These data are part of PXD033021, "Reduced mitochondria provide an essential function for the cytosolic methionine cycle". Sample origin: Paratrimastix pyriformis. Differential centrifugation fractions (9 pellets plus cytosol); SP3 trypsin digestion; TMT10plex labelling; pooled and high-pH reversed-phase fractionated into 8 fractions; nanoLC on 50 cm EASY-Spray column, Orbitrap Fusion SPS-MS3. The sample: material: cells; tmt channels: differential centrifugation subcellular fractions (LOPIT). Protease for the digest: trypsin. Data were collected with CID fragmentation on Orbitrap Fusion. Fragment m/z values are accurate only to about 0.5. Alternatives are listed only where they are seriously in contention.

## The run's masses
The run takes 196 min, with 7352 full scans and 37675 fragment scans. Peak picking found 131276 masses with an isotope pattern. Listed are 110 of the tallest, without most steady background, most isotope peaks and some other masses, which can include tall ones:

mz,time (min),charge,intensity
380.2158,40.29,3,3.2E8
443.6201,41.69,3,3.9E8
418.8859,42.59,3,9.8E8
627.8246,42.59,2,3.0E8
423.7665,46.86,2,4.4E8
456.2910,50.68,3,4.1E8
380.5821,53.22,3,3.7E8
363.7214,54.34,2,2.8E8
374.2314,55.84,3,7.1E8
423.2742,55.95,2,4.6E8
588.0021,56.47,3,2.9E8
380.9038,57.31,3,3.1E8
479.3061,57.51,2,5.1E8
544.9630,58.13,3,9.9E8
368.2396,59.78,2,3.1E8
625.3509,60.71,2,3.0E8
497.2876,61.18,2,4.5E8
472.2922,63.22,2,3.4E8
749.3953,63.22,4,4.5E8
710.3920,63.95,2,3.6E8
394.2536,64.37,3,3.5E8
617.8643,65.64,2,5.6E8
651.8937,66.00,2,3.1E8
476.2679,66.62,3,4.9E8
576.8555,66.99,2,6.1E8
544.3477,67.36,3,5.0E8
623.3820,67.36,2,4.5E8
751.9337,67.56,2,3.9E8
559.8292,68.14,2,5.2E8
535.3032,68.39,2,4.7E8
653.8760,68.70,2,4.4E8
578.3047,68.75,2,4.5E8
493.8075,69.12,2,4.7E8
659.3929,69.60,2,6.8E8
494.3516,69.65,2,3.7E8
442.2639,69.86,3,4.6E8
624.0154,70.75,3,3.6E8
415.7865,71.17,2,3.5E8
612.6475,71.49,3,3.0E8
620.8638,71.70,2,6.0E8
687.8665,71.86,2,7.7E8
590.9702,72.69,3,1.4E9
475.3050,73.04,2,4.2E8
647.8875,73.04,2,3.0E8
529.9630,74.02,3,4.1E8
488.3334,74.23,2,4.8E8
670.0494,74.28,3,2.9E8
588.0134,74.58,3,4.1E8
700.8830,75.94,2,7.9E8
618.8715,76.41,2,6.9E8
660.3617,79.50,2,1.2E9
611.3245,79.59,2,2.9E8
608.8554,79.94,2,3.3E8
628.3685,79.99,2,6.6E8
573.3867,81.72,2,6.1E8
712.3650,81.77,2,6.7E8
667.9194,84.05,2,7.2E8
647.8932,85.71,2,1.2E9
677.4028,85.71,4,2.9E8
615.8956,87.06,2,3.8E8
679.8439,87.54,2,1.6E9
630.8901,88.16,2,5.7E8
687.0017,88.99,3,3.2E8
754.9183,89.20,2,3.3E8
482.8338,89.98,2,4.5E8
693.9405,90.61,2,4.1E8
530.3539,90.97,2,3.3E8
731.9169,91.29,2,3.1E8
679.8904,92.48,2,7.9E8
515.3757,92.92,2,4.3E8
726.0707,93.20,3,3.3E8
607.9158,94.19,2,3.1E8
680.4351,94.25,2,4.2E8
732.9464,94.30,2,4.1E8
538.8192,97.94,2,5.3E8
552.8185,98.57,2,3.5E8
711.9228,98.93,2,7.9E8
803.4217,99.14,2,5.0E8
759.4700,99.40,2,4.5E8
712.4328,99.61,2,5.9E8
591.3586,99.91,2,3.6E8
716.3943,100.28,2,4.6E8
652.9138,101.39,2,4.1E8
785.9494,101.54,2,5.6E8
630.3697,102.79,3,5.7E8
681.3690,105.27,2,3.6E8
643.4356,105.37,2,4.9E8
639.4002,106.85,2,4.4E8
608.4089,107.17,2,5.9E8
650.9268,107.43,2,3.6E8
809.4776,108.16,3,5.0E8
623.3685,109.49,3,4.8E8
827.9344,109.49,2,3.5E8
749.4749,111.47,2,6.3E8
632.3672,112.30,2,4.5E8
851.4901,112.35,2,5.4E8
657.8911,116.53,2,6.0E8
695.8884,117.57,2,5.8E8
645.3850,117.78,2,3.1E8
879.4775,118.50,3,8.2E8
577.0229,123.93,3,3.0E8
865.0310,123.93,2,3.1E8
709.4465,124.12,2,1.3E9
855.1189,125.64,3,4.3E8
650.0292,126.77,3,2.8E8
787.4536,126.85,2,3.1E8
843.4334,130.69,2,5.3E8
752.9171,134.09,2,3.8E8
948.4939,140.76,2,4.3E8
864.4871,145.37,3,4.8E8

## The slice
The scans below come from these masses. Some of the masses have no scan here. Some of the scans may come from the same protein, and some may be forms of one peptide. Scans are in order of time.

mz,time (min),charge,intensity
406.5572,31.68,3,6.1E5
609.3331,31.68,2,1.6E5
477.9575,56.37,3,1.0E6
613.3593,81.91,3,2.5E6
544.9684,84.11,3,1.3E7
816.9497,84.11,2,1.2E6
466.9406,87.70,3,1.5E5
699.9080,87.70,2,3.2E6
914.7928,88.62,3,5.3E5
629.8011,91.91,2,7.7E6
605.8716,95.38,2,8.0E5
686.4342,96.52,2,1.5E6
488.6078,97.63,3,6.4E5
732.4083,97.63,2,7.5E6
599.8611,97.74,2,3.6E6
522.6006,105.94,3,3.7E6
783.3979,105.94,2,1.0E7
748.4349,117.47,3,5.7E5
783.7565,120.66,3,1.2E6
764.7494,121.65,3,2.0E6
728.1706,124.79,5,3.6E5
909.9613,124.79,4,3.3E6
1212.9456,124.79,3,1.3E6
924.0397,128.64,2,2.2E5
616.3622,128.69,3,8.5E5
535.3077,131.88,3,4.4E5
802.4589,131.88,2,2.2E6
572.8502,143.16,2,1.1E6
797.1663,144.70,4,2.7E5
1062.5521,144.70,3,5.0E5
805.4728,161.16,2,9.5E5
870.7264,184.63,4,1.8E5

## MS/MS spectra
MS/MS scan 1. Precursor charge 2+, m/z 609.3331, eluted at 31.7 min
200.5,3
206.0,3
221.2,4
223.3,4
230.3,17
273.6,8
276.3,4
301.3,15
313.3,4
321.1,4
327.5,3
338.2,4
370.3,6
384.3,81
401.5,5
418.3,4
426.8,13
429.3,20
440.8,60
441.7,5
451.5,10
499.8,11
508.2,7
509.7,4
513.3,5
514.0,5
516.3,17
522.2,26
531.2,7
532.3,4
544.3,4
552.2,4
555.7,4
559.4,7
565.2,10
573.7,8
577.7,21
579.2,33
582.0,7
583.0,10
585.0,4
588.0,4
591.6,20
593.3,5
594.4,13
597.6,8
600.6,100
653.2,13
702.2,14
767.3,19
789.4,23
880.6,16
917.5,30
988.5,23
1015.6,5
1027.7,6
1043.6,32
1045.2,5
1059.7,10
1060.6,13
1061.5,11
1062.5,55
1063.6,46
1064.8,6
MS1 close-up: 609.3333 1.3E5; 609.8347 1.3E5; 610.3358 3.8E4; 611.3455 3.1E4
First choice: (+229.16)-AQSHNLYR
Posterior probability: 99%
From: RNase P protein subunit (PAPYR_6446, A0ABQ8UKT8)
Annotated peaks: 338.2: y2 | 451.5: y3 | 565.2: y4 | 702.2: y5 | 789.4: y6 | 917.5: y7 | 301.3: b1 | 429.3: b2 | 516.3: b3 | 653.2: b4 | 767.3: b5 | 384.3: b5++ | 880.6: b6 | 440.8: b6++ | 1043.6: b7 | 321.1: y2-NH3 | 401.5: a2 | 1015.6: a7 | 600.6: parent-H2O++

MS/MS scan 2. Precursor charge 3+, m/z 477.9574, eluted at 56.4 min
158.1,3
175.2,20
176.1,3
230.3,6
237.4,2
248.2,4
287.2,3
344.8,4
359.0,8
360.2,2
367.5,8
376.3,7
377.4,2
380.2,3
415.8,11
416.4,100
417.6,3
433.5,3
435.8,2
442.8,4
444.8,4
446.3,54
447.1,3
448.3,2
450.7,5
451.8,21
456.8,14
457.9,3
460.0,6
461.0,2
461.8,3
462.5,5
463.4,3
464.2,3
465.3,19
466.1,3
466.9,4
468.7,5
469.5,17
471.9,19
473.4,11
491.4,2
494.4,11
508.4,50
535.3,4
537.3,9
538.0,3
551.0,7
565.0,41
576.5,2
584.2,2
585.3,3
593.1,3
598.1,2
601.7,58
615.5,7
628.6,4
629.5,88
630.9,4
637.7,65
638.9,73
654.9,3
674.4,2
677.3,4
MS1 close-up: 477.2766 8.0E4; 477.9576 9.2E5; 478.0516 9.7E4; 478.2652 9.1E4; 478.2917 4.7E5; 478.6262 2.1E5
First choice: (+229.16)-EK(+229.16)DAIIER
Posterior probability: 95%
From: Flagellar-associated protein (PAPYR_5659, A0ABQ8ULV6)
Annotated peaks: 175.2: y1 | 601.7: y5 | 537.3: y7++ | 416.4: b3++ | 451.8: b4++ | 508.4: b5++ | 565.0: b6++ | 629.5: b7++

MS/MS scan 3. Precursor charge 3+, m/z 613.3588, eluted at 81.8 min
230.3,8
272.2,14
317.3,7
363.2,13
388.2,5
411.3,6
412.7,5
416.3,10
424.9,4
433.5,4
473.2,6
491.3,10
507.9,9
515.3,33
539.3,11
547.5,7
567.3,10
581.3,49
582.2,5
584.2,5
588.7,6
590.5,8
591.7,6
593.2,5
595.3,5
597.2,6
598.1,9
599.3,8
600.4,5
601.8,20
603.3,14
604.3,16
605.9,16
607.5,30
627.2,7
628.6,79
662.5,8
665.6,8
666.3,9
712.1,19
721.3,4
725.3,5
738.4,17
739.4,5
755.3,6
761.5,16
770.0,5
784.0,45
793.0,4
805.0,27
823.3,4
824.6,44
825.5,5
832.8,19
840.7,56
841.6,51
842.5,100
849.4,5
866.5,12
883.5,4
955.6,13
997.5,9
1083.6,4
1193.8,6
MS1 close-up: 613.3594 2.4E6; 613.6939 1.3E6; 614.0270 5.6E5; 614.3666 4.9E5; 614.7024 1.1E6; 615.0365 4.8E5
First choice: (+229.16)-SVVLPVMQQAQRPR
Posterior probability: 99%
From: Uncharacterized protein (PAPYR_5337, A0ABQ8UHU9)
Annotated peaks: 272.2: y2 | 627.2: y5 | 883.5: y7 | 507.9: y8++ | 605.9: y10++ | 662.5: y11++ | 712.1: y12++ | 761.5: y13++ | 317.3: b1 | 416.3: b2 | 515.3: b3 | 628.6: b4 | 363.2: b5++ | 824.6: b6 | 955.6: b7 | 1083.6: b8 | 784.0: b12++ | 832.8: b13++ | 411.3: y3-NH3 | 539.3: y4-NH3 | 738.4: y6-NH3 | 866.5: y7-NH3 | 997.5: y8-NH3 | 607.5: parent-H2O+++ | 739.4: y6-NH3 M+1 | 825.5: b6 M+1

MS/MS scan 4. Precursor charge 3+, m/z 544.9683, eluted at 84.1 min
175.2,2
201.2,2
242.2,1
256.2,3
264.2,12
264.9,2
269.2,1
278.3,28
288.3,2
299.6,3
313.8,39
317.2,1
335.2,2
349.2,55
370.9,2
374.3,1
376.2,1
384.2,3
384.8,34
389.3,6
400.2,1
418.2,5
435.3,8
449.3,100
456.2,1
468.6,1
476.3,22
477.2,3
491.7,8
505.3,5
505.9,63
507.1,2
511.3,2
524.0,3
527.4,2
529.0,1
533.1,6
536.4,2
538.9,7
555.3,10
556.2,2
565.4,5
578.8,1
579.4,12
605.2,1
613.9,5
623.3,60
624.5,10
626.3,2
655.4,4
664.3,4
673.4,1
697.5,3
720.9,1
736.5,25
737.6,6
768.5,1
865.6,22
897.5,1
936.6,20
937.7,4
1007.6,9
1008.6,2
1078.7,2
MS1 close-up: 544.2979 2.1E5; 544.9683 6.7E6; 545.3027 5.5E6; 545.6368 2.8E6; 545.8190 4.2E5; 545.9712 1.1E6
First choice: (+229.16)-STHAAAELFSTIR
Posterior probability: 99%
From: Large subunit ribosomal protein L37A (PAPYR_6528, A0ABQ9YMS9)
Annotated peaks: 389.3: y3 | 476.3: y4 | 736.5: y6 | 865.6: y7 | 936.6: y8 | 1007.6: y9 | 1078.7: y10 | 418.2: b2 | 555.3: b3 | 278.3: b3++ | 626.3: b4 | 313.8: b4++ | 697.5: b5 | 349.2: b5++ | 384.8: b6++ | 897.5: b7 | 449.3: b7++ | 505.9: b8++ | 579.4: b9++ | 613.9: b10-H2O++ | 623.3: y5 or b10++ | 477.2: y4 M+1 | 556.2: b3 M+1 | 737.6: y6 M+1 | 937.7: y8 M+1 | 1008.6: y9 M+1

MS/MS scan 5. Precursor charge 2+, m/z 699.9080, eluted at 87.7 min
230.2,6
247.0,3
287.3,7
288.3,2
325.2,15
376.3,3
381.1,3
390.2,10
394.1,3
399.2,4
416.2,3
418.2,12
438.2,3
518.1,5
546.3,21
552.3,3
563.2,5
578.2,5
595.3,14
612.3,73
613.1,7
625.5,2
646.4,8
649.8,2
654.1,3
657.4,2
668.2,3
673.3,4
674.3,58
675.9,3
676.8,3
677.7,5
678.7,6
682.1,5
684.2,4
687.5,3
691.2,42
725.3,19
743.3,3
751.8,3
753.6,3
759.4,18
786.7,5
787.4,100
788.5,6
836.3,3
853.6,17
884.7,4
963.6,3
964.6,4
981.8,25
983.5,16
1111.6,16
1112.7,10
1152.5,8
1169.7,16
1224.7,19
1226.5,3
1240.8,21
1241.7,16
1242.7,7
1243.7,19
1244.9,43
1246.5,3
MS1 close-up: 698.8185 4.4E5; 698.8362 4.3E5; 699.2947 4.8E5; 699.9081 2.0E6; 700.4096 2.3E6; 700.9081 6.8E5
First choice: (+229.16)-GMQQIPVQIR
Posterior probability: 99%
From: Uncharacterized protein (PAPYR_5337, A0ABQ8UHU9)
Annotated peaks: 416.2: y3 | 612.3: y5 | 725.3: y6 | 853.6: y7 | 981.8: y8 | 287.3: b1 | 418.2: b2 | 546.3: b3 | 674.3: b4 | 787.4: b5 | 983.5: b7 | 1111.6: b8 | 1224.7: b9 | 399.2: y3-NH3 | 595.3: y5-NH3 | 963.6: y8-H2O | 964.6: y8-NH3 | 657.4: b4-NH3 | 390.2: a2 | 646.4: a4 | 759.4: a5 | 691.2: parent-H2O++ | 788.5: b5 M+1

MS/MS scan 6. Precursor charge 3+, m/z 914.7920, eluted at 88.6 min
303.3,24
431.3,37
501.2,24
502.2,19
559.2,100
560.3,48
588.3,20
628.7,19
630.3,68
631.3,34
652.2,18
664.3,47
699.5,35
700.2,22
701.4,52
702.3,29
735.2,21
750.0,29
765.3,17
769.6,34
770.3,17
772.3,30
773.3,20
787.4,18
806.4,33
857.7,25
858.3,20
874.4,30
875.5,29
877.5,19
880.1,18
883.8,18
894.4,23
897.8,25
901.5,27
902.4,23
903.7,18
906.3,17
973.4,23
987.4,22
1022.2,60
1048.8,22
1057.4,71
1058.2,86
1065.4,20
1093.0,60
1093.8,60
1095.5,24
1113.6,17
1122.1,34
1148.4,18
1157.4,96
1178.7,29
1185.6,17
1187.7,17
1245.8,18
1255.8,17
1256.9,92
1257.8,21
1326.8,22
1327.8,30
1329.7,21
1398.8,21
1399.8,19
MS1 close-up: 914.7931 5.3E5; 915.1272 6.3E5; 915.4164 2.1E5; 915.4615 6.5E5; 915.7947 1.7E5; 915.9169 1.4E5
First choice: (+229.16)-ISGGADGSPAAAAAATGSQAEAAAGAQAGR
Posterior probability: 99%
From: RNA helicase (PAPYR_6959, A0ABQ8UH38)
Annotated peaks: 303.3: y3 | 431.3: y4 | 559.2: y6 | 630.3: y7 | 701.4: y8 | 772.3: y9 | 901.5: y10 | 1187.7: y13 | 1157.4: y28++ | 787.4: b7 | 874.4: b8 | 1113.6: b11 | 1326.8: b14 | 699.5: b15++ | 750.0: b16++ | 1057.4: b23++ | 1093.0: b24++ | 1095.5: b11-H2O | 769.6: b17-H2O++ | 560.3: y6 M+1 | 631.3: y7 M+1 | 702.3: y8 M+1

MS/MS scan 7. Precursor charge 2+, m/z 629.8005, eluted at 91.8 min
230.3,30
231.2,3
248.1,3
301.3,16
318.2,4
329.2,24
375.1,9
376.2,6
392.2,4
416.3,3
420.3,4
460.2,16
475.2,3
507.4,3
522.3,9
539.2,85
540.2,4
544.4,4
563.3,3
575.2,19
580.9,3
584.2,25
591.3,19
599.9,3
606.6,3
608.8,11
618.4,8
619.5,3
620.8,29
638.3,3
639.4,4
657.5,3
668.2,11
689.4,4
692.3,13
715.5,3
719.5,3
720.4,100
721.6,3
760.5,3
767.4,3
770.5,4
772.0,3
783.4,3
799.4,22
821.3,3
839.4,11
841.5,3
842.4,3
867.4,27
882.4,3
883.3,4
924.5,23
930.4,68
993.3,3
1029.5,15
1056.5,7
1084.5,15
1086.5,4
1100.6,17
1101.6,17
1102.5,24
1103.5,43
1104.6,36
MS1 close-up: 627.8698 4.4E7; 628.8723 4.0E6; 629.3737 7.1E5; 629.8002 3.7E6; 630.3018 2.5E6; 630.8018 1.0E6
First choice: (+229.16)-VMMEFGC(+57.02)R
Posterior probability: 99%
From: Nicotinate phosphoribosyltransferase (PAPYR_260, A0ABQ8UV92)
Annotated peaks: 392.2: y3 | 539.2: y4 | 668.2: y5 | 799.4: y6 | 930.4: y7 | 329.2: b1 | 460.2: b2 | 591.3: b3 | 720.4: b4 | 867.4: b5 | 924.5: b6 | 1084.5: b7 | 318.2: y2-NH3 | 375.1: y3-NH3 | 522.3: y4-NH3 | 301.3: a1 | 563.3: a3 | 1056.5: a7 | 620.8: parent-H2O++ | 540.2: y4 M+1

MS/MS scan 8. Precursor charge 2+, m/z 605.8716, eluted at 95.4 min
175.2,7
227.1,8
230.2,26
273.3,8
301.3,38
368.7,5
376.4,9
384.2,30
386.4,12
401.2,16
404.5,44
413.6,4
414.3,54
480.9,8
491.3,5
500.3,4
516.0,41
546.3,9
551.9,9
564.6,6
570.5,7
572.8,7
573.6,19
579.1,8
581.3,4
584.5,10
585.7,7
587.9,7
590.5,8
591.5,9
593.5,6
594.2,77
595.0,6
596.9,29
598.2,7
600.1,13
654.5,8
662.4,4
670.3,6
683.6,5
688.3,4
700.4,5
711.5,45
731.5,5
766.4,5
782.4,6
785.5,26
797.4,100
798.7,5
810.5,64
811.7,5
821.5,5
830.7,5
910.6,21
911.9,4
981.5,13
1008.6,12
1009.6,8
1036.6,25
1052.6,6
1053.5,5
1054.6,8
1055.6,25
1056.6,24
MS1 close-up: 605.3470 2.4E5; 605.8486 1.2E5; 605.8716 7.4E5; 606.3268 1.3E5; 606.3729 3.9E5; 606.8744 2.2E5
First choice: (+229.16)-ALPSLVPER
Posterior probability: 95%
From: RNase P protein subunit (PAPYR_6446, A0ABQ8UKT8)
Annotated peaks: 175.2: y1 | 401.2: y3 | 500.3: y4 | 700.4: y6 | 797.4: y7 | 910.6: y8 | 301.3: b1 | 414.3: b2 | 711.5: b5 | 810.5: b6 | 1036.6: b8 | 384.2: y3-NH3 | 273.3: a1 | 386.4: a2 | 570.5: a4 | 1008.6: a8 | 596.9: parent-H2O++ | 811.7: b6 M+1

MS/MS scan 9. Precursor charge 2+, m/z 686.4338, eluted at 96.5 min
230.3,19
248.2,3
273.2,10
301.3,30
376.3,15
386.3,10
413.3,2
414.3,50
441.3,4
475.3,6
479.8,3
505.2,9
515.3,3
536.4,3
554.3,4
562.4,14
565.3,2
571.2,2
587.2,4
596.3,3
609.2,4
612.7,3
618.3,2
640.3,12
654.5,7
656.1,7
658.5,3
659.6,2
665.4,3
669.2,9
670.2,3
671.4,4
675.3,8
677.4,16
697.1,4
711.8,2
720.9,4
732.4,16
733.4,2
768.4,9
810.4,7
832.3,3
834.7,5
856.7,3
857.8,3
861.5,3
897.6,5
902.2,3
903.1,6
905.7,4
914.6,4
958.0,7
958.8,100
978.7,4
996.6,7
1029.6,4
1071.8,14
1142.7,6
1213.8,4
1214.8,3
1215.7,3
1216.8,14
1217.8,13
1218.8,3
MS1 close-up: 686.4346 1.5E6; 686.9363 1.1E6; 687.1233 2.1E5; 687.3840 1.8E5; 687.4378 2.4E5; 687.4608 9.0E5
First choice: (+229.16)-ALPEGLSVK(+229.16)
Posterior probability: 99%
From: Uncharacterized protein (PAPYR_7904, A0ABQ8UBX3)
Annotated peaks: 376.3: y1 | 475.3: y2 | 562.4: y3 | 675.3: y4 | 732.4: y5 | 861.5: y6 | 958.8: y7 | 479.8: y7++ | 1071.8: y8 | 536.4: y8++ | 301.3: b1 | 414.3: b2 | 640.3: b4 | 810.4: b6 | 897.6: b7 | 996.6: b8 | 658.5: y4-NH3 | 273.2: a1 | 386.3: a2 | 677.4: parent-H2O++ | 733.4: y5 M+1

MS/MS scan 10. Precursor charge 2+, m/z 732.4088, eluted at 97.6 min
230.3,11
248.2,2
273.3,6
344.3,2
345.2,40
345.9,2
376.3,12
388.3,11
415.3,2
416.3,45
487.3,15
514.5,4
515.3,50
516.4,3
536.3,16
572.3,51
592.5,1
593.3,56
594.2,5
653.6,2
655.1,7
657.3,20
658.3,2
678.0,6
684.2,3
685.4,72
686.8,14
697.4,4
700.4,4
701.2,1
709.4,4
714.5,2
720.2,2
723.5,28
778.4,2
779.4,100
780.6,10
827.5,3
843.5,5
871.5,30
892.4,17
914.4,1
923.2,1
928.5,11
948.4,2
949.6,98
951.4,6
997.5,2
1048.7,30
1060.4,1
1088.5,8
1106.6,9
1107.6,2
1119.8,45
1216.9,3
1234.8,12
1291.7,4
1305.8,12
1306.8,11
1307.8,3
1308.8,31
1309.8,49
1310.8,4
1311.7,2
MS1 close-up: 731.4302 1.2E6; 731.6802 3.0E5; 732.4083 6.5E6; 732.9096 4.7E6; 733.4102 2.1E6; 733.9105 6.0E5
First choice: (+229.16)-N(+0.98)AVGIWGC(+57.02)K(+229.16)
Posterior probability: 99%
From: Large subunit ribosomal protein L37A (PAPYR_6528, A0ABQ9YMS9)
Annotated peaks: 376.3: y1 | 536.3: y2 | 593.3: y3 | 779.4: y4 | 892.4: y5 | 949.6: y6 | 1048.7: y7 | 1119.8: y8 | 345.2: b1 | 416.3: b2 | 515.3: b3 | 572.3: b4 | 685.4: b5 | 871.5: b6 | 928.5: b7 | 1088.5: b8 | 388.3: a2 | 487.3: a3 | 657.3: a5 | 843.5: a6 | 723.5: parent-H2O++ | 516.4: b3 M+1 | 594.2: y3 M+1

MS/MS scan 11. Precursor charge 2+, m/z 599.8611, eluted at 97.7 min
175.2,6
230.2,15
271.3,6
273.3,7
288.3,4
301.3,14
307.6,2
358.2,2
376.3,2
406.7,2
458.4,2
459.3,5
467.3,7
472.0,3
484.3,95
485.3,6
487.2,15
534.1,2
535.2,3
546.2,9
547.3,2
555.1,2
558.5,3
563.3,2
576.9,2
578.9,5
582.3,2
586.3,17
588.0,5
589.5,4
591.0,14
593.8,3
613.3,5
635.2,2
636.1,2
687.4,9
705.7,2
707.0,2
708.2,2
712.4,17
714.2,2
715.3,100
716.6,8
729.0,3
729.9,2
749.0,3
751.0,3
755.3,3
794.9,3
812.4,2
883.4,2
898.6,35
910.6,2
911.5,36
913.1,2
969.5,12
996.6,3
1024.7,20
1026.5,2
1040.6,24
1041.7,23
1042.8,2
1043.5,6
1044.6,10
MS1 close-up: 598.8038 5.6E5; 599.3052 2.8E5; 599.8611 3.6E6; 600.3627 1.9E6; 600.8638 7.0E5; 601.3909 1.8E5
First choice: (+229.16)-AWVEPVIR
Posterior probability: 99%
From: Uncharacterized protein (PAPYR_1425, A0ABQ8USX0)
Annotated peaks: 175.2: y1 | 288.3: y2 | 484.3: y4 | 613.3: y5 | 712.4: y6 | 898.6: y7 | 301.3: b1 | 487.2: b2 | 586.3: b3 | 715.3: b4 | 812.4: b5 | 911.5: b6 | 1024.7: b7 | 271.3: y2-NH3 | 467.3: y4-NH3 | 273.3: a1 | 459.3: a2 | 558.5: a3 | 687.4: a4 | 996.6: a7 | 591.0: parent-H2O++ | 485.3: y4 M+1

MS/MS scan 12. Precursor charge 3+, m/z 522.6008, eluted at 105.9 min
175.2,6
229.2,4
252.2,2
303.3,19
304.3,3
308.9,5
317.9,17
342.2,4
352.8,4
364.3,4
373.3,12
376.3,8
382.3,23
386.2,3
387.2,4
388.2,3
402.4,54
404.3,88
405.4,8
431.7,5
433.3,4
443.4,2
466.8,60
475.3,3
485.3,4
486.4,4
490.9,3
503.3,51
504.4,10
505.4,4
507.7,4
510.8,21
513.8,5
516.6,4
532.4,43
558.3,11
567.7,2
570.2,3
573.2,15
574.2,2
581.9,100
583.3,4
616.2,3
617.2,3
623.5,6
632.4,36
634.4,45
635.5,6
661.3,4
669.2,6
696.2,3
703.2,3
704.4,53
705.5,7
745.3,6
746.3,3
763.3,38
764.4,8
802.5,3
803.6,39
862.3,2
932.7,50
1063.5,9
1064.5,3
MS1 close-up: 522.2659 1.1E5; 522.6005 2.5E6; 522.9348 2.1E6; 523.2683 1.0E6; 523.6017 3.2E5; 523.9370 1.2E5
First choice: (+229.16)-EVDMVEMVTQR
Posterior probability: 99%
From: Nicotinate phosphoribosyltransferase (PAPYR_260, A0ABQ8UV92)
Annotated peaks: 175.2: y1 | 303.3: y2 | 404.3: y3 | 503.3: y4 | 634.4: y5 | 317.9: y5++ | 763.3: y6 | 382.3: y6++ | 862.3: y7 | 431.7: y7++ | 704.4: b4 | 803.6: b5 | 402.4: b5++ | 932.7: b6 | 466.8: b6++ | 1063.5: b7 | 532.4: b7++ | 581.9: b8++ | 632.4: b9++ | 386.2: y3-H2O | 387.2: y3-NH3 | 485.3: y4-H2O | 373.3: y6-H2O++ | 573.2: b3 or b8-H2O++ | 405.4: y3 M+1 | 504.4: y4 M+1 | 635.5: y5 M+1 | 705.5: b4 M+1 | 764.4: y6 M+1 | 1064.5: b7 M+1

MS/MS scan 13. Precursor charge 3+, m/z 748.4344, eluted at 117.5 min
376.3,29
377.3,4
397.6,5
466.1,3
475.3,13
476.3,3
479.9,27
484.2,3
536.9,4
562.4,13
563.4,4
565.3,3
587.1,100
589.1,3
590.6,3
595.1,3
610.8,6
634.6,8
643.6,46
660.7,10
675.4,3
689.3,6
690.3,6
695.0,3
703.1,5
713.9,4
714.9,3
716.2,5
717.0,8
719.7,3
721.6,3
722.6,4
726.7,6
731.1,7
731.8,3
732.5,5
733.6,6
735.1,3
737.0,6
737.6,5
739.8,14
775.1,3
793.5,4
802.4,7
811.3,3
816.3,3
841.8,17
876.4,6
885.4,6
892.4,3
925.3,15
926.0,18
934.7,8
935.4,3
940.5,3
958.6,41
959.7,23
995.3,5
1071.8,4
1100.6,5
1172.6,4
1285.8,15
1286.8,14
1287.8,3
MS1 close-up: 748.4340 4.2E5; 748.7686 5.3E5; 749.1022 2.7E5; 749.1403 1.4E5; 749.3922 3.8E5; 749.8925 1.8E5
Compared with scan 9, the neutral mass is about 871.43 Da heavier. Recurring here: that scan's y1, y2, y3, y4, y5, y7, y7++ and y8. Moved by the same mass: scan 9's b1 to 1172.6 (b9 here), b2 to 1285.8 (b10 here).
First choice: (+229.16)-C(+57.02)TVVIQGNALPEGLSVK(+229.16)
Posterior probability: 99%
From: Uncharacterized protein (PAPYR_7904, A0ABQ8UBX3)
Annotated peaks: 376.3: y1 | 475.3: y2 | 562.4: y3 | 675.4: y4 | 732.5: y5 | 958.6: y7 | 479.9: y7++ | 1071.8: y8 | 721.6: y12++ | 689.3: b4 | 802.4: b5 | 1172.6: b9 | 587.1: b9++ | 1285.8: b10 | 643.6: b10++ | 841.8: b14++ | 934.7: b16++ | 377.3: y1 M+1 | 476.3: y2 M+1 | 563.4: y3 M+1 | 959.7: y7 M+1 | 1286.8: b10 M+1

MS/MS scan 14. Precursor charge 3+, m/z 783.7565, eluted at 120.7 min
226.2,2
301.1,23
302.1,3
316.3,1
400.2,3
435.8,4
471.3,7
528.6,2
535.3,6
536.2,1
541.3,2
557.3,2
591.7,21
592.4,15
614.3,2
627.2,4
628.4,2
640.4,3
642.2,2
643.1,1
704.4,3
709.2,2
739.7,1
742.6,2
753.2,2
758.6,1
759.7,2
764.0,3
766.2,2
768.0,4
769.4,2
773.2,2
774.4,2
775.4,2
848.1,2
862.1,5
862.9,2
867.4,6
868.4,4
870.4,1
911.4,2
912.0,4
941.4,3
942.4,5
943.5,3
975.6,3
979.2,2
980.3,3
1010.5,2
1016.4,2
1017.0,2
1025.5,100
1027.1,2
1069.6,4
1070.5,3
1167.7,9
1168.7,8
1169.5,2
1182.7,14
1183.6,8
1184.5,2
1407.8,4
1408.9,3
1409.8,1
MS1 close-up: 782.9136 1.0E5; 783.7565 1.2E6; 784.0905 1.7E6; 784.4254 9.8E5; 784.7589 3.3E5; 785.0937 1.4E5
First choice: (+229.16)-QQQQQAQLPQPAFVQVPQG
Posterior probability: 99%
From: Uncharacterized protein (PAPYR_5337, A0ABQ8UHU9)
Annotated peaks: 301.1: y3 | 400.2: y4 | 627.2: y6 | 942.4: y9 | 1167.7: y11 | 614.3: b3 | 870.4: b5 | 941.4: b6 | 1069.6: b7 | 1182.7: b8 | 591.7: b8++ | 640.4: b9++ | 1407.8: b10 | 704.4: b10++ | 862.1: b13++ | 975.6: b15++ | 1025.5: b16++ | 628.4: y6 M+1 | 943.5: y9 M+1 | 1183.6: b8 M+1

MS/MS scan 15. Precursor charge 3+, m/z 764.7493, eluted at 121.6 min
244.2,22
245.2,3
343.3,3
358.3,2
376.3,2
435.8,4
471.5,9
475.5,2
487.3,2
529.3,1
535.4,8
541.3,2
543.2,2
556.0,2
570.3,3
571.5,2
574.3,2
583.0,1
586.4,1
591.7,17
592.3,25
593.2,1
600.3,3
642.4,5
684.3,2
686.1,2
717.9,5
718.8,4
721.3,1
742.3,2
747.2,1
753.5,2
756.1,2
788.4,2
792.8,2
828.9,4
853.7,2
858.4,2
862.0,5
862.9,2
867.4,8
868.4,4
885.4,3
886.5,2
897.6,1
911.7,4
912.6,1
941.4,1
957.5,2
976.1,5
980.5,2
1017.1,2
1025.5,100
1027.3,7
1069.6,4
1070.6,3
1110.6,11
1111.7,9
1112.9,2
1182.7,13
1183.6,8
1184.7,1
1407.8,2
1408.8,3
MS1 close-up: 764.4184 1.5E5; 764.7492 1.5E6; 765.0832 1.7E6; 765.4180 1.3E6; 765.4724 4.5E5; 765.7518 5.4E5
Compared with scan 14, this peptide measures about 57.02 Da lighter. Recurring here: scan 14's b7, b8, b10, b13++ and b16++. Moved by the same mass: that scan's y3 to 244.2 (y2 here), y4 to 343.3 (y3 here), y6 to 570.3 (y5 here), y9 to 885.4 (y8 here), y11 to 1110.6 (y10 here).
First choice: (+229.16)-QQQQQAQLPQPAFVQVPQ
Posterior probability: 99%
From: Uncharacterized protein (PAPYR_5337, A0ABQ8UHU9)
Annotated peaks: 244.2: y2 | 343.3: y3 | 570.3: y5 | 885.4: y8 | 1110.6: y10 | 1069.6: b7 | 1182.7: b8 | 592.3: b8++ | 1407.8: b10 | 862.0: b13++ | 911.7: b14++ | 1025.5: b16++ | 867.4: y8-H2O | 471.5: b6++ or y4 | 886.5: y8 M+1 | 1070.6: b7 M+1 | 1111.7: y10 M+1 | 1183.6: b8 M+1

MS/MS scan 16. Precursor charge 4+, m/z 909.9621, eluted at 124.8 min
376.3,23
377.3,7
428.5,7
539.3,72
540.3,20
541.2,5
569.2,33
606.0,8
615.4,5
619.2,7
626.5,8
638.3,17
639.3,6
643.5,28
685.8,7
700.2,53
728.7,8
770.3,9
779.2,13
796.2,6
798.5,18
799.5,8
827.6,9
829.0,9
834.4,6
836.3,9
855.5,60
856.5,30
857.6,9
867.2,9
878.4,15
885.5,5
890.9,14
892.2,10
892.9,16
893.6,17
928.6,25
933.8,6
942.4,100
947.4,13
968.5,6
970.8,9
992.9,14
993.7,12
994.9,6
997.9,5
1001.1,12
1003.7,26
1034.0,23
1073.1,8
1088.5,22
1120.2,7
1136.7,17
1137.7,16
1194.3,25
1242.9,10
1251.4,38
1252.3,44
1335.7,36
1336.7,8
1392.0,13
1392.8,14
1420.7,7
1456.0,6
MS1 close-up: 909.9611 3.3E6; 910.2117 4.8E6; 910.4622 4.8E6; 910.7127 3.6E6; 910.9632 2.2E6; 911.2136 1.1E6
First choice: (+229.16)-EQGHAIDTFGIGTNLVTC(+57.02)QNDPALGC(+57.02)VYK(+229.16)
Posterior probability: 99%
From: Nicotinate phosphoribosyltransferase (PAPYR_260, A0ABQ8UV92)
Annotated peaks: 376.3: y1 | 539.3: y2 | 638.3: y3 | 798.5: y4 | 855.5: y5 | 428.5: y5++ | 968.5: y6 | 569.2: y8++ | 626.5: y9++ | 1120.2: y18++ | 643.5: b10++ | 700.2: b11++ | 1456.0: b12 | 728.7: b12++ | 779.2: b13++ | 836.3: b14++ | 892.9: b15++ | 942.4: b16++ | 992.9: b17++ | 1251.4: b21++ | 1392.0: b24++ | 1136.7: y8 or b19++ | 377.3: y1 M+1 | 540.3: y2 M+1 | 639.3: y3 M+1 | 799.5: y4 M+1 | 856.5: y5 M+1

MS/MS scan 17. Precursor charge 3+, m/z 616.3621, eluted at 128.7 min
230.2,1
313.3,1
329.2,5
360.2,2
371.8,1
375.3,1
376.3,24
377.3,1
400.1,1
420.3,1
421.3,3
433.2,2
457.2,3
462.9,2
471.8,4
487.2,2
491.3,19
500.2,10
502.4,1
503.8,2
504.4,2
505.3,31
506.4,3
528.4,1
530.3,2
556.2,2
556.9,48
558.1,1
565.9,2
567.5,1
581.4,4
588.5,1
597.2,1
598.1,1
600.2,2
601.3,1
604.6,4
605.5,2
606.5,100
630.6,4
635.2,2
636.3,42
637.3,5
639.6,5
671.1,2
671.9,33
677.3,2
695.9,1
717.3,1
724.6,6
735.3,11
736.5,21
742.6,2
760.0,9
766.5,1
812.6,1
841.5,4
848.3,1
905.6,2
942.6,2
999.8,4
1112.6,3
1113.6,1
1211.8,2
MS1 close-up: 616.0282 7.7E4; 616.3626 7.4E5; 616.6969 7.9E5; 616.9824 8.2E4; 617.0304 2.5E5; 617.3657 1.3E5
First choice: (+229.16)-ALQEAVTGLVMEK(+229.16)
Posterior probability: 99%
From: Flagellar-associated protein (PAPYR_5659, A0ABQ8ULV6)
Annotated peaks: 376.3: y1 | 505.3: y2 | 636.3: y3 | 735.3: y4 | 503.8: y7++ | 841.5: b6 | 421.3: b6++ | 471.8: b7++ | 500.2: b8++ | 1112.6: b9 | 556.9: b9++ | 606.5: b10++ | 671.9: b11++ | 736.5: b12++ | 462.9: b7-H2O++ | 491.3: b8-H2O++ | 377.3: y1 M+1 | 506.4: y2 M+1 | 637.3: y3 M+1 | 1113.6: b9 M+1

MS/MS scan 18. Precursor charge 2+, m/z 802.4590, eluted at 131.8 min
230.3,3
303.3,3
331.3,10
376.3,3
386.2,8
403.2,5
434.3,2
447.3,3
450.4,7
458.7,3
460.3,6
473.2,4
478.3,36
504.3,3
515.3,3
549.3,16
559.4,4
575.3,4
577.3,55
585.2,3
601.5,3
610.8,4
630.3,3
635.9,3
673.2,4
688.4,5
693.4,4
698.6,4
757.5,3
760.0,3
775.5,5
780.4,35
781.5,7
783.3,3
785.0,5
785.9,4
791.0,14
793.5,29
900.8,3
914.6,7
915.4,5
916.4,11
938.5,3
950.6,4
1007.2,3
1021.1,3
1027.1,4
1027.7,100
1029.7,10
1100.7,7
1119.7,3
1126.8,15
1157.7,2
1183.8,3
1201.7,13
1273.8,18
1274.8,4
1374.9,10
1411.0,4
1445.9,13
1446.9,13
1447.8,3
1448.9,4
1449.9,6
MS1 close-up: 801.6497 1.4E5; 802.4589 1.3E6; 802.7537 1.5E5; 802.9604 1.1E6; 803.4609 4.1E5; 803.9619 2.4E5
First choice: (+229.16)-TFVPELLATPMR
Posterior probability: 99%
From: Uncharacterized protein (PAPYR_1425, A0ABQ8USX0)
Annotated peaks: 403.2: y3 | 504.3: y4 | 575.3: y5 | 688.4: y6 | 1027.7: y9 | 1126.8: y10 | 1273.8: y11 | 331.3: b1 | 478.3: b2 | 577.3: b3 | 916.4: b6 | 1029.7: b7 | 1100.7: b8 | 1201.7: b9 | 386.2: y3-NH3 | 460.3: b2-H2O | 559.4: b3-H2O | 1183.8: b9-H2O | 303.3: a1 | 450.4: a2 | 549.3: a3 | 775.5: a5 | 793.5: parent-H2O++ | 1274.8: y11 M+1

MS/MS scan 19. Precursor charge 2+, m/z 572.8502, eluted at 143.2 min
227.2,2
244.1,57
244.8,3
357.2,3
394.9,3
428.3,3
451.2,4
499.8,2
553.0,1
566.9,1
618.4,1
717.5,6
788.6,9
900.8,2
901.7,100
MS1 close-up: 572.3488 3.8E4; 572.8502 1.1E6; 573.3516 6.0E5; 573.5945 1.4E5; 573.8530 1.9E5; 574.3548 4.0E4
First choice: (+229.16)-GAFLVALPQ
Posterior probability: 99%
From: RNase P protein subunit (PAPYR_6446, A0ABQ8UKT8)
Annotated peaks: 244.1: y2 | 357.2: y3 | 428.3: y4 | 618.4: b4 | 717.5: b5 | 788.6: b6 | 901.7: b7 | 227.2: y2-NH3

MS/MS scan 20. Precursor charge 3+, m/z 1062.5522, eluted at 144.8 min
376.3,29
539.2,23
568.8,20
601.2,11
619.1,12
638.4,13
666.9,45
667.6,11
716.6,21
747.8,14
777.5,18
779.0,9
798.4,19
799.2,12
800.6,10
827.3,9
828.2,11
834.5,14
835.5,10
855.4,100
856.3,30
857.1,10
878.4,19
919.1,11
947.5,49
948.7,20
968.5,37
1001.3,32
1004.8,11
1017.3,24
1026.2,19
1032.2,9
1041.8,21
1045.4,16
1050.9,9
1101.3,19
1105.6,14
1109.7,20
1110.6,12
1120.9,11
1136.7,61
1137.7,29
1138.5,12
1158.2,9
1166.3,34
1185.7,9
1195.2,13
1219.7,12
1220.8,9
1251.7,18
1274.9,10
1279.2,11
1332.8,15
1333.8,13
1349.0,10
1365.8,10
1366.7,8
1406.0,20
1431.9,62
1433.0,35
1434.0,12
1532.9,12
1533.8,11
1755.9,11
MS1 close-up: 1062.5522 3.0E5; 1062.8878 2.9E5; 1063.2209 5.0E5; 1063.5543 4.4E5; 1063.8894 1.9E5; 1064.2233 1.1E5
Compared with scan 16, the neutral mass is about 451.18 Da lighter. Shared peaks include that scan's y1, y2, y3, y4, y5, y6 and y8++. Shifted by that mass, divided by the ion's charge: scan 16's b15++ to 666.9 (b11++ here), b16++ to 716.6 (b12++ here), b24++ to 1166.3 (b20++ here).
First choice: (+229.16)-AIDTFGIGTNLVTC(+57.02)QNDPALGC(+57.02)VYK(+229.16)
Posterior probability: 99%
From: Nicotinate phosphoribosyltransferase (PAPYR_260, A0ABQ8UV92)
Annotated peaks: 376.3: y1 | 539.2: y2 | 638.4: y3 | 798.4: y4 | 855.4: y5 | 968.5: y6 | 1136.7: y8 | 568.8: y8++ | 1251.7: y9 | 1365.8: y10 | 827.3: y12++ | 777.5: b5 | 834.5: b6 | 947.5: b7 | 1105.6: b9 | 1219.7: b10 | 1332.8: b11 | 666.9: b11++ | 1431.9: b12 | 716.6: b12++ | 1532.9: b13 | 1109.7: b19++ | 1166.3: b20++ | 1274.9: b22++ | 1406.0: b24++ | 1032.2: y16-H2O++ | 1185.7: b21-H2O++ | 799.2: y4 M+1 | 856.3: y5 M+1 | 948.7: b7 M+1 | 1137.7: y8 M+1 | 1220.8: b10 M+1 | 1333.8: b11 M+1 | 1366.7: y10 M+1 | 1433.0: b12 M+1 | 1533.8: b13 M+1

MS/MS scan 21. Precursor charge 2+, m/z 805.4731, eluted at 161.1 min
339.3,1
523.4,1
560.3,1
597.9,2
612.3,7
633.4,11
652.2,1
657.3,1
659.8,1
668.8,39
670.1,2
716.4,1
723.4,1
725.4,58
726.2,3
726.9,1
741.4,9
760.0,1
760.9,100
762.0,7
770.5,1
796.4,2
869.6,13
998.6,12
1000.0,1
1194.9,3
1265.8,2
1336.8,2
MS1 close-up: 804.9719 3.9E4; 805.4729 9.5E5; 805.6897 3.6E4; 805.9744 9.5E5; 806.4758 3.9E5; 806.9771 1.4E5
First choice: (+229.16)-LQVSLVAM(+15.99)M(+15.99)K(+229.16)
Posterior probability: 70%
From: Flagellar-associated protein (PAPYR_5659, A0ABQ8ULV6), if the peptide is right
Annotated peaks: 523.4: y2 | 741.4: y4 | 770.5: b5 | 869.6: b6

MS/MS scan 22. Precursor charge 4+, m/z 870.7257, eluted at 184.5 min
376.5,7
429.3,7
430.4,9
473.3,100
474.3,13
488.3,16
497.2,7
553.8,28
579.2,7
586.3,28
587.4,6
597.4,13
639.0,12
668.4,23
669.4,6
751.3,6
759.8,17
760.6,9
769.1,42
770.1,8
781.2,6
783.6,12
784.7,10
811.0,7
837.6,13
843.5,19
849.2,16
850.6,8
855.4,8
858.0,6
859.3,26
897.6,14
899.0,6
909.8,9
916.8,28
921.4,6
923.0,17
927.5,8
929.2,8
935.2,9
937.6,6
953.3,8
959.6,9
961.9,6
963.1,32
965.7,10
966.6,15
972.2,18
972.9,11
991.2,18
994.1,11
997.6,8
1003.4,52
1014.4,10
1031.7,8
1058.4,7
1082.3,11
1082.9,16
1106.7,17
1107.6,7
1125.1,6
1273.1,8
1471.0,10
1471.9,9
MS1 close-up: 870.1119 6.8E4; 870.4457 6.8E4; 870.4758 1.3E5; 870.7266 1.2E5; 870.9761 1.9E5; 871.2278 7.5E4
First choice: (+229.16)-YPLMSTALSTNQPTTLLWDTVGC(+57.02)IIPK(+229.16) selected as M+1
Posterior probability: 90%
From: Oxidoreductase (PAPYR_3348, A0ABQ8URJ6)
Annotated peaks: 376.5: y1 | 473.3: y2 | 586.3: y3 | 430.4: y5++ | 916.8: y6 | 972.2: y15++ | 1106.7: b8 | 769.1: b12++ | 1031.7: b17++ | 997.6: y7-H2O | 963.1: y15-H2O++ | 909.8: b15-H2O++ | 474.3: y2 M+1 | 587.4: y3 M+1 | 1107.6: b8 M+1

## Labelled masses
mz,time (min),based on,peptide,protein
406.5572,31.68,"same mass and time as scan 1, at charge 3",(+229.16)-AQSHNLYR,RNase P protein subunit (A0ABQ8UKT8)
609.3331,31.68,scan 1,(+229.16)-AQSHNLYR,RNase P protein subunit (A0ABQ8UKT8)
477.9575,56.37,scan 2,(+229.16)-EK(+229.16)DAIIER,Flagellar-associated protein (A0ABQ8ULV6)
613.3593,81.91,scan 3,(+229.16)-SVVLPVMQQAQRPR,Uncharacterized protein (A0ABQ8UHU9)
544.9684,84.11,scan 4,(+229.16)-STHAAAELFSTIR,Large subunit ribosomal protein L37A (A0ABQ9YMS9)
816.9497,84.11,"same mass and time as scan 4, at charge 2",(+229.16)-STHAAAELFSTIR,Large subunit ribosomal protein L37A (A0ABQ9YMS9)
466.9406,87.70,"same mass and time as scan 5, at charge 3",(+229.16)-GMQQIPVQIR,Uncharacterized protein (A0ABQ8UHU9)
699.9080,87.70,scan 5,(+229.16)-GMQQIPVQIR,Uncharacterized protein (A0ABQ8UHU9)
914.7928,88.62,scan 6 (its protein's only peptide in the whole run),(+229.16)-ISGGADGSPAAAAAATGSQAEAAAGAQAGR,RNA helicase (A0ABQ8UH38) (rests on one peptide)
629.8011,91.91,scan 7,(+229.16)-VMMEFGC(+57.02)R,Nicotinate phosphoribosyltransferase (A0ABQ8UV92)
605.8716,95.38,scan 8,(+229.16)-ALPSLVPER,RNase P protein subunit (A0ABQ8UKT8)
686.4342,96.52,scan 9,(+229.16)-ALPEGLSVK(+229.16),Uncharacterized protein (A0ABQ8UBX3)
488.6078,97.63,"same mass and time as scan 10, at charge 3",(+229.16)-N(+0.98)AVGIWGC(+57.02)K(+229.16),Large subunit ribosomal protein L37A (A0ABQ9YMS9)
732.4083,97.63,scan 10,(+229.16)-N(+0.98)AVGIWGC(+57.02)K(+229.16),Large subunit ribosomal protein L37A (A0ABQ9YMS9)
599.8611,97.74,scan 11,(+229.16)-AWVEPVIR,Uncharacterized protein (A0ABQ8USX0)
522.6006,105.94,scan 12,(+229.16)-EVDMVEMVTQR,Nicotinate phosphoribosyltransferase (A0ABQ8UV92)
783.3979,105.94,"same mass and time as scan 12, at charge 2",(+229.16)-EVDMVEMVTQR,Nicotinate phosphoribosyltransferase (A0ABQ8UV92)
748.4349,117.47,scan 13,(+229.16)-C(+57.02)TVVIQGNALPEGLSVK(+229.16),Uncharacterized protein (A0ABQ8UBX3)
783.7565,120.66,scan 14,(+229.16)-QQQQQAQLPQPAFVQVPQG,Uncharacterized protein (A0ABQ8UHU9)
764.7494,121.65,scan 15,(+229.16)-QQQQQAQLPQPAFVQVPQ,Uncharacterized protein (A0ABQ8UHU9)
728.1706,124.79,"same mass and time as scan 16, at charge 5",(+229.16)-EQGHAIDTFGIGTNLVTC(+57.02)QNDPALGC(+57.02)VYK(+229.16),Nicotinate phosphoribosyltransferase (A0ABQ8UV92)
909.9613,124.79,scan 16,(+229.16)-EQGHAIDTFGIGTNLVTC(+57.02)QNDPALGC(+57.02)VYK(+229.16),Nicotinate phosphoribosyltransferase (A0ABQ8UV92)
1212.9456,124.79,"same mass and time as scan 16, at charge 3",(+229.16)-EQGHAIDTFGIGTNLVTC(+57.02)QNDPALGC(+57.02)VYK(+229.16),Nicotinate phosphoribosyltransferase (A0ABQ8UV92)
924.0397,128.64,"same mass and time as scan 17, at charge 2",(+229.16)-ALQEAVTGLVMEK(+229.16),Flagellar-associated protein (A0ABQ8ULV6)
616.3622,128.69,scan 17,(+229.16)-ALQEAVTGLVMEK(+229.16),Flagellar-associated protein (A0ABQ8ULV6)
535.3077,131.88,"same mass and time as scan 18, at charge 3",(+229.16)-TFVPELLATPMR,Uncharacterized protein (A0ABQ8USX0)
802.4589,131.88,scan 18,(+229.16)-TFVPELLATPMR,Uncharacterized protein (A0ABQ8USX0)
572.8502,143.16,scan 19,(+229.16)-GAFLVALPQ,RNase P protein subunit (A0ABQ8UKT8)
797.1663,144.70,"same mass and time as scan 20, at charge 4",(+229.16)-AIDTFGIGTNLVTC(+57.02)QNDPALGC(+57.02)VYK(+229.16),Nicotinate phosphoribosyltransferase (A0ABQ8UV92)
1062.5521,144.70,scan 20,(+229.16)-AIDTFGIGTNLVTC(+57.02)QNDPALGC(+57.02)VYK(+229.16),Nicotinate phosphoribosyltransferase (A0ABQ8UV92)
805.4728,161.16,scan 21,(+229.16)-LQVSLVAM(+15.99)M(+15.99)K(+229.16) (uncertain),"Flagellar-associated protein (A0ABQ8ULV6), if the peptide is right"
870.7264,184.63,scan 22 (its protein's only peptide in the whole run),(+229.16)-YPLMSTALSTNQPTTLLWDTVGC(+57.02)IIPK(+229.16) selected as M+1,Oxidoreductase (A0ABQ8URJ6) (rests on one peptide)

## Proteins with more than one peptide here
- Scans 1, 8 and 19: 3 peptides of RNase P protein subunit (PAPYR_6446, A0ABQ8UKT8). These scans cover residues 50-57, 1078-1086 and 1254-1262 of its 1262 residues.
- Scans 2 and 17: 2 peptides of Flagellar-associated protein (PAPYR_5659, A0ABQ8ULV6). These scans cover residues 532-539 and 914-926 of its 1027 residues. Scan 21 may belong here too.
- Scans 3, 5, 14 and 15: 4 peptides of Uncharacterized protein (PAPYR_5337, A0ABQ8UHU9). These scans cover residues 40-49, 150-168 and 175-188 of its 212 residues.
- Scans 4 and 10: 2 peptides of Large subunit ribosomal protein L37A (PAPYR_6528, A0ABQ9YMS9). These scans cover residues 55-63 and 77-89 of its 96 residues.
- Scans 7, 12, 16 and 20: 4 peptides of Nicotinate phosphoribosyltransferase (PAPYR_260, A0ABQ8UV92). These scans cover residues 163-170, 238-248 and 361-389 of its 539 residues.
- Scans 9 and 13: 2 peptides of Uncharacterized protein (PAPYR_7904, A0ABQ8UBX3). These scans cover residues 148-164 of its 281 residues.
- Scans 11 and 18: 2 peptides of Uncharacterized protein (PAPYR_1425, A0ABQ8USX0). These scans cover residues 275-286 and 470-477 of its 709 residues.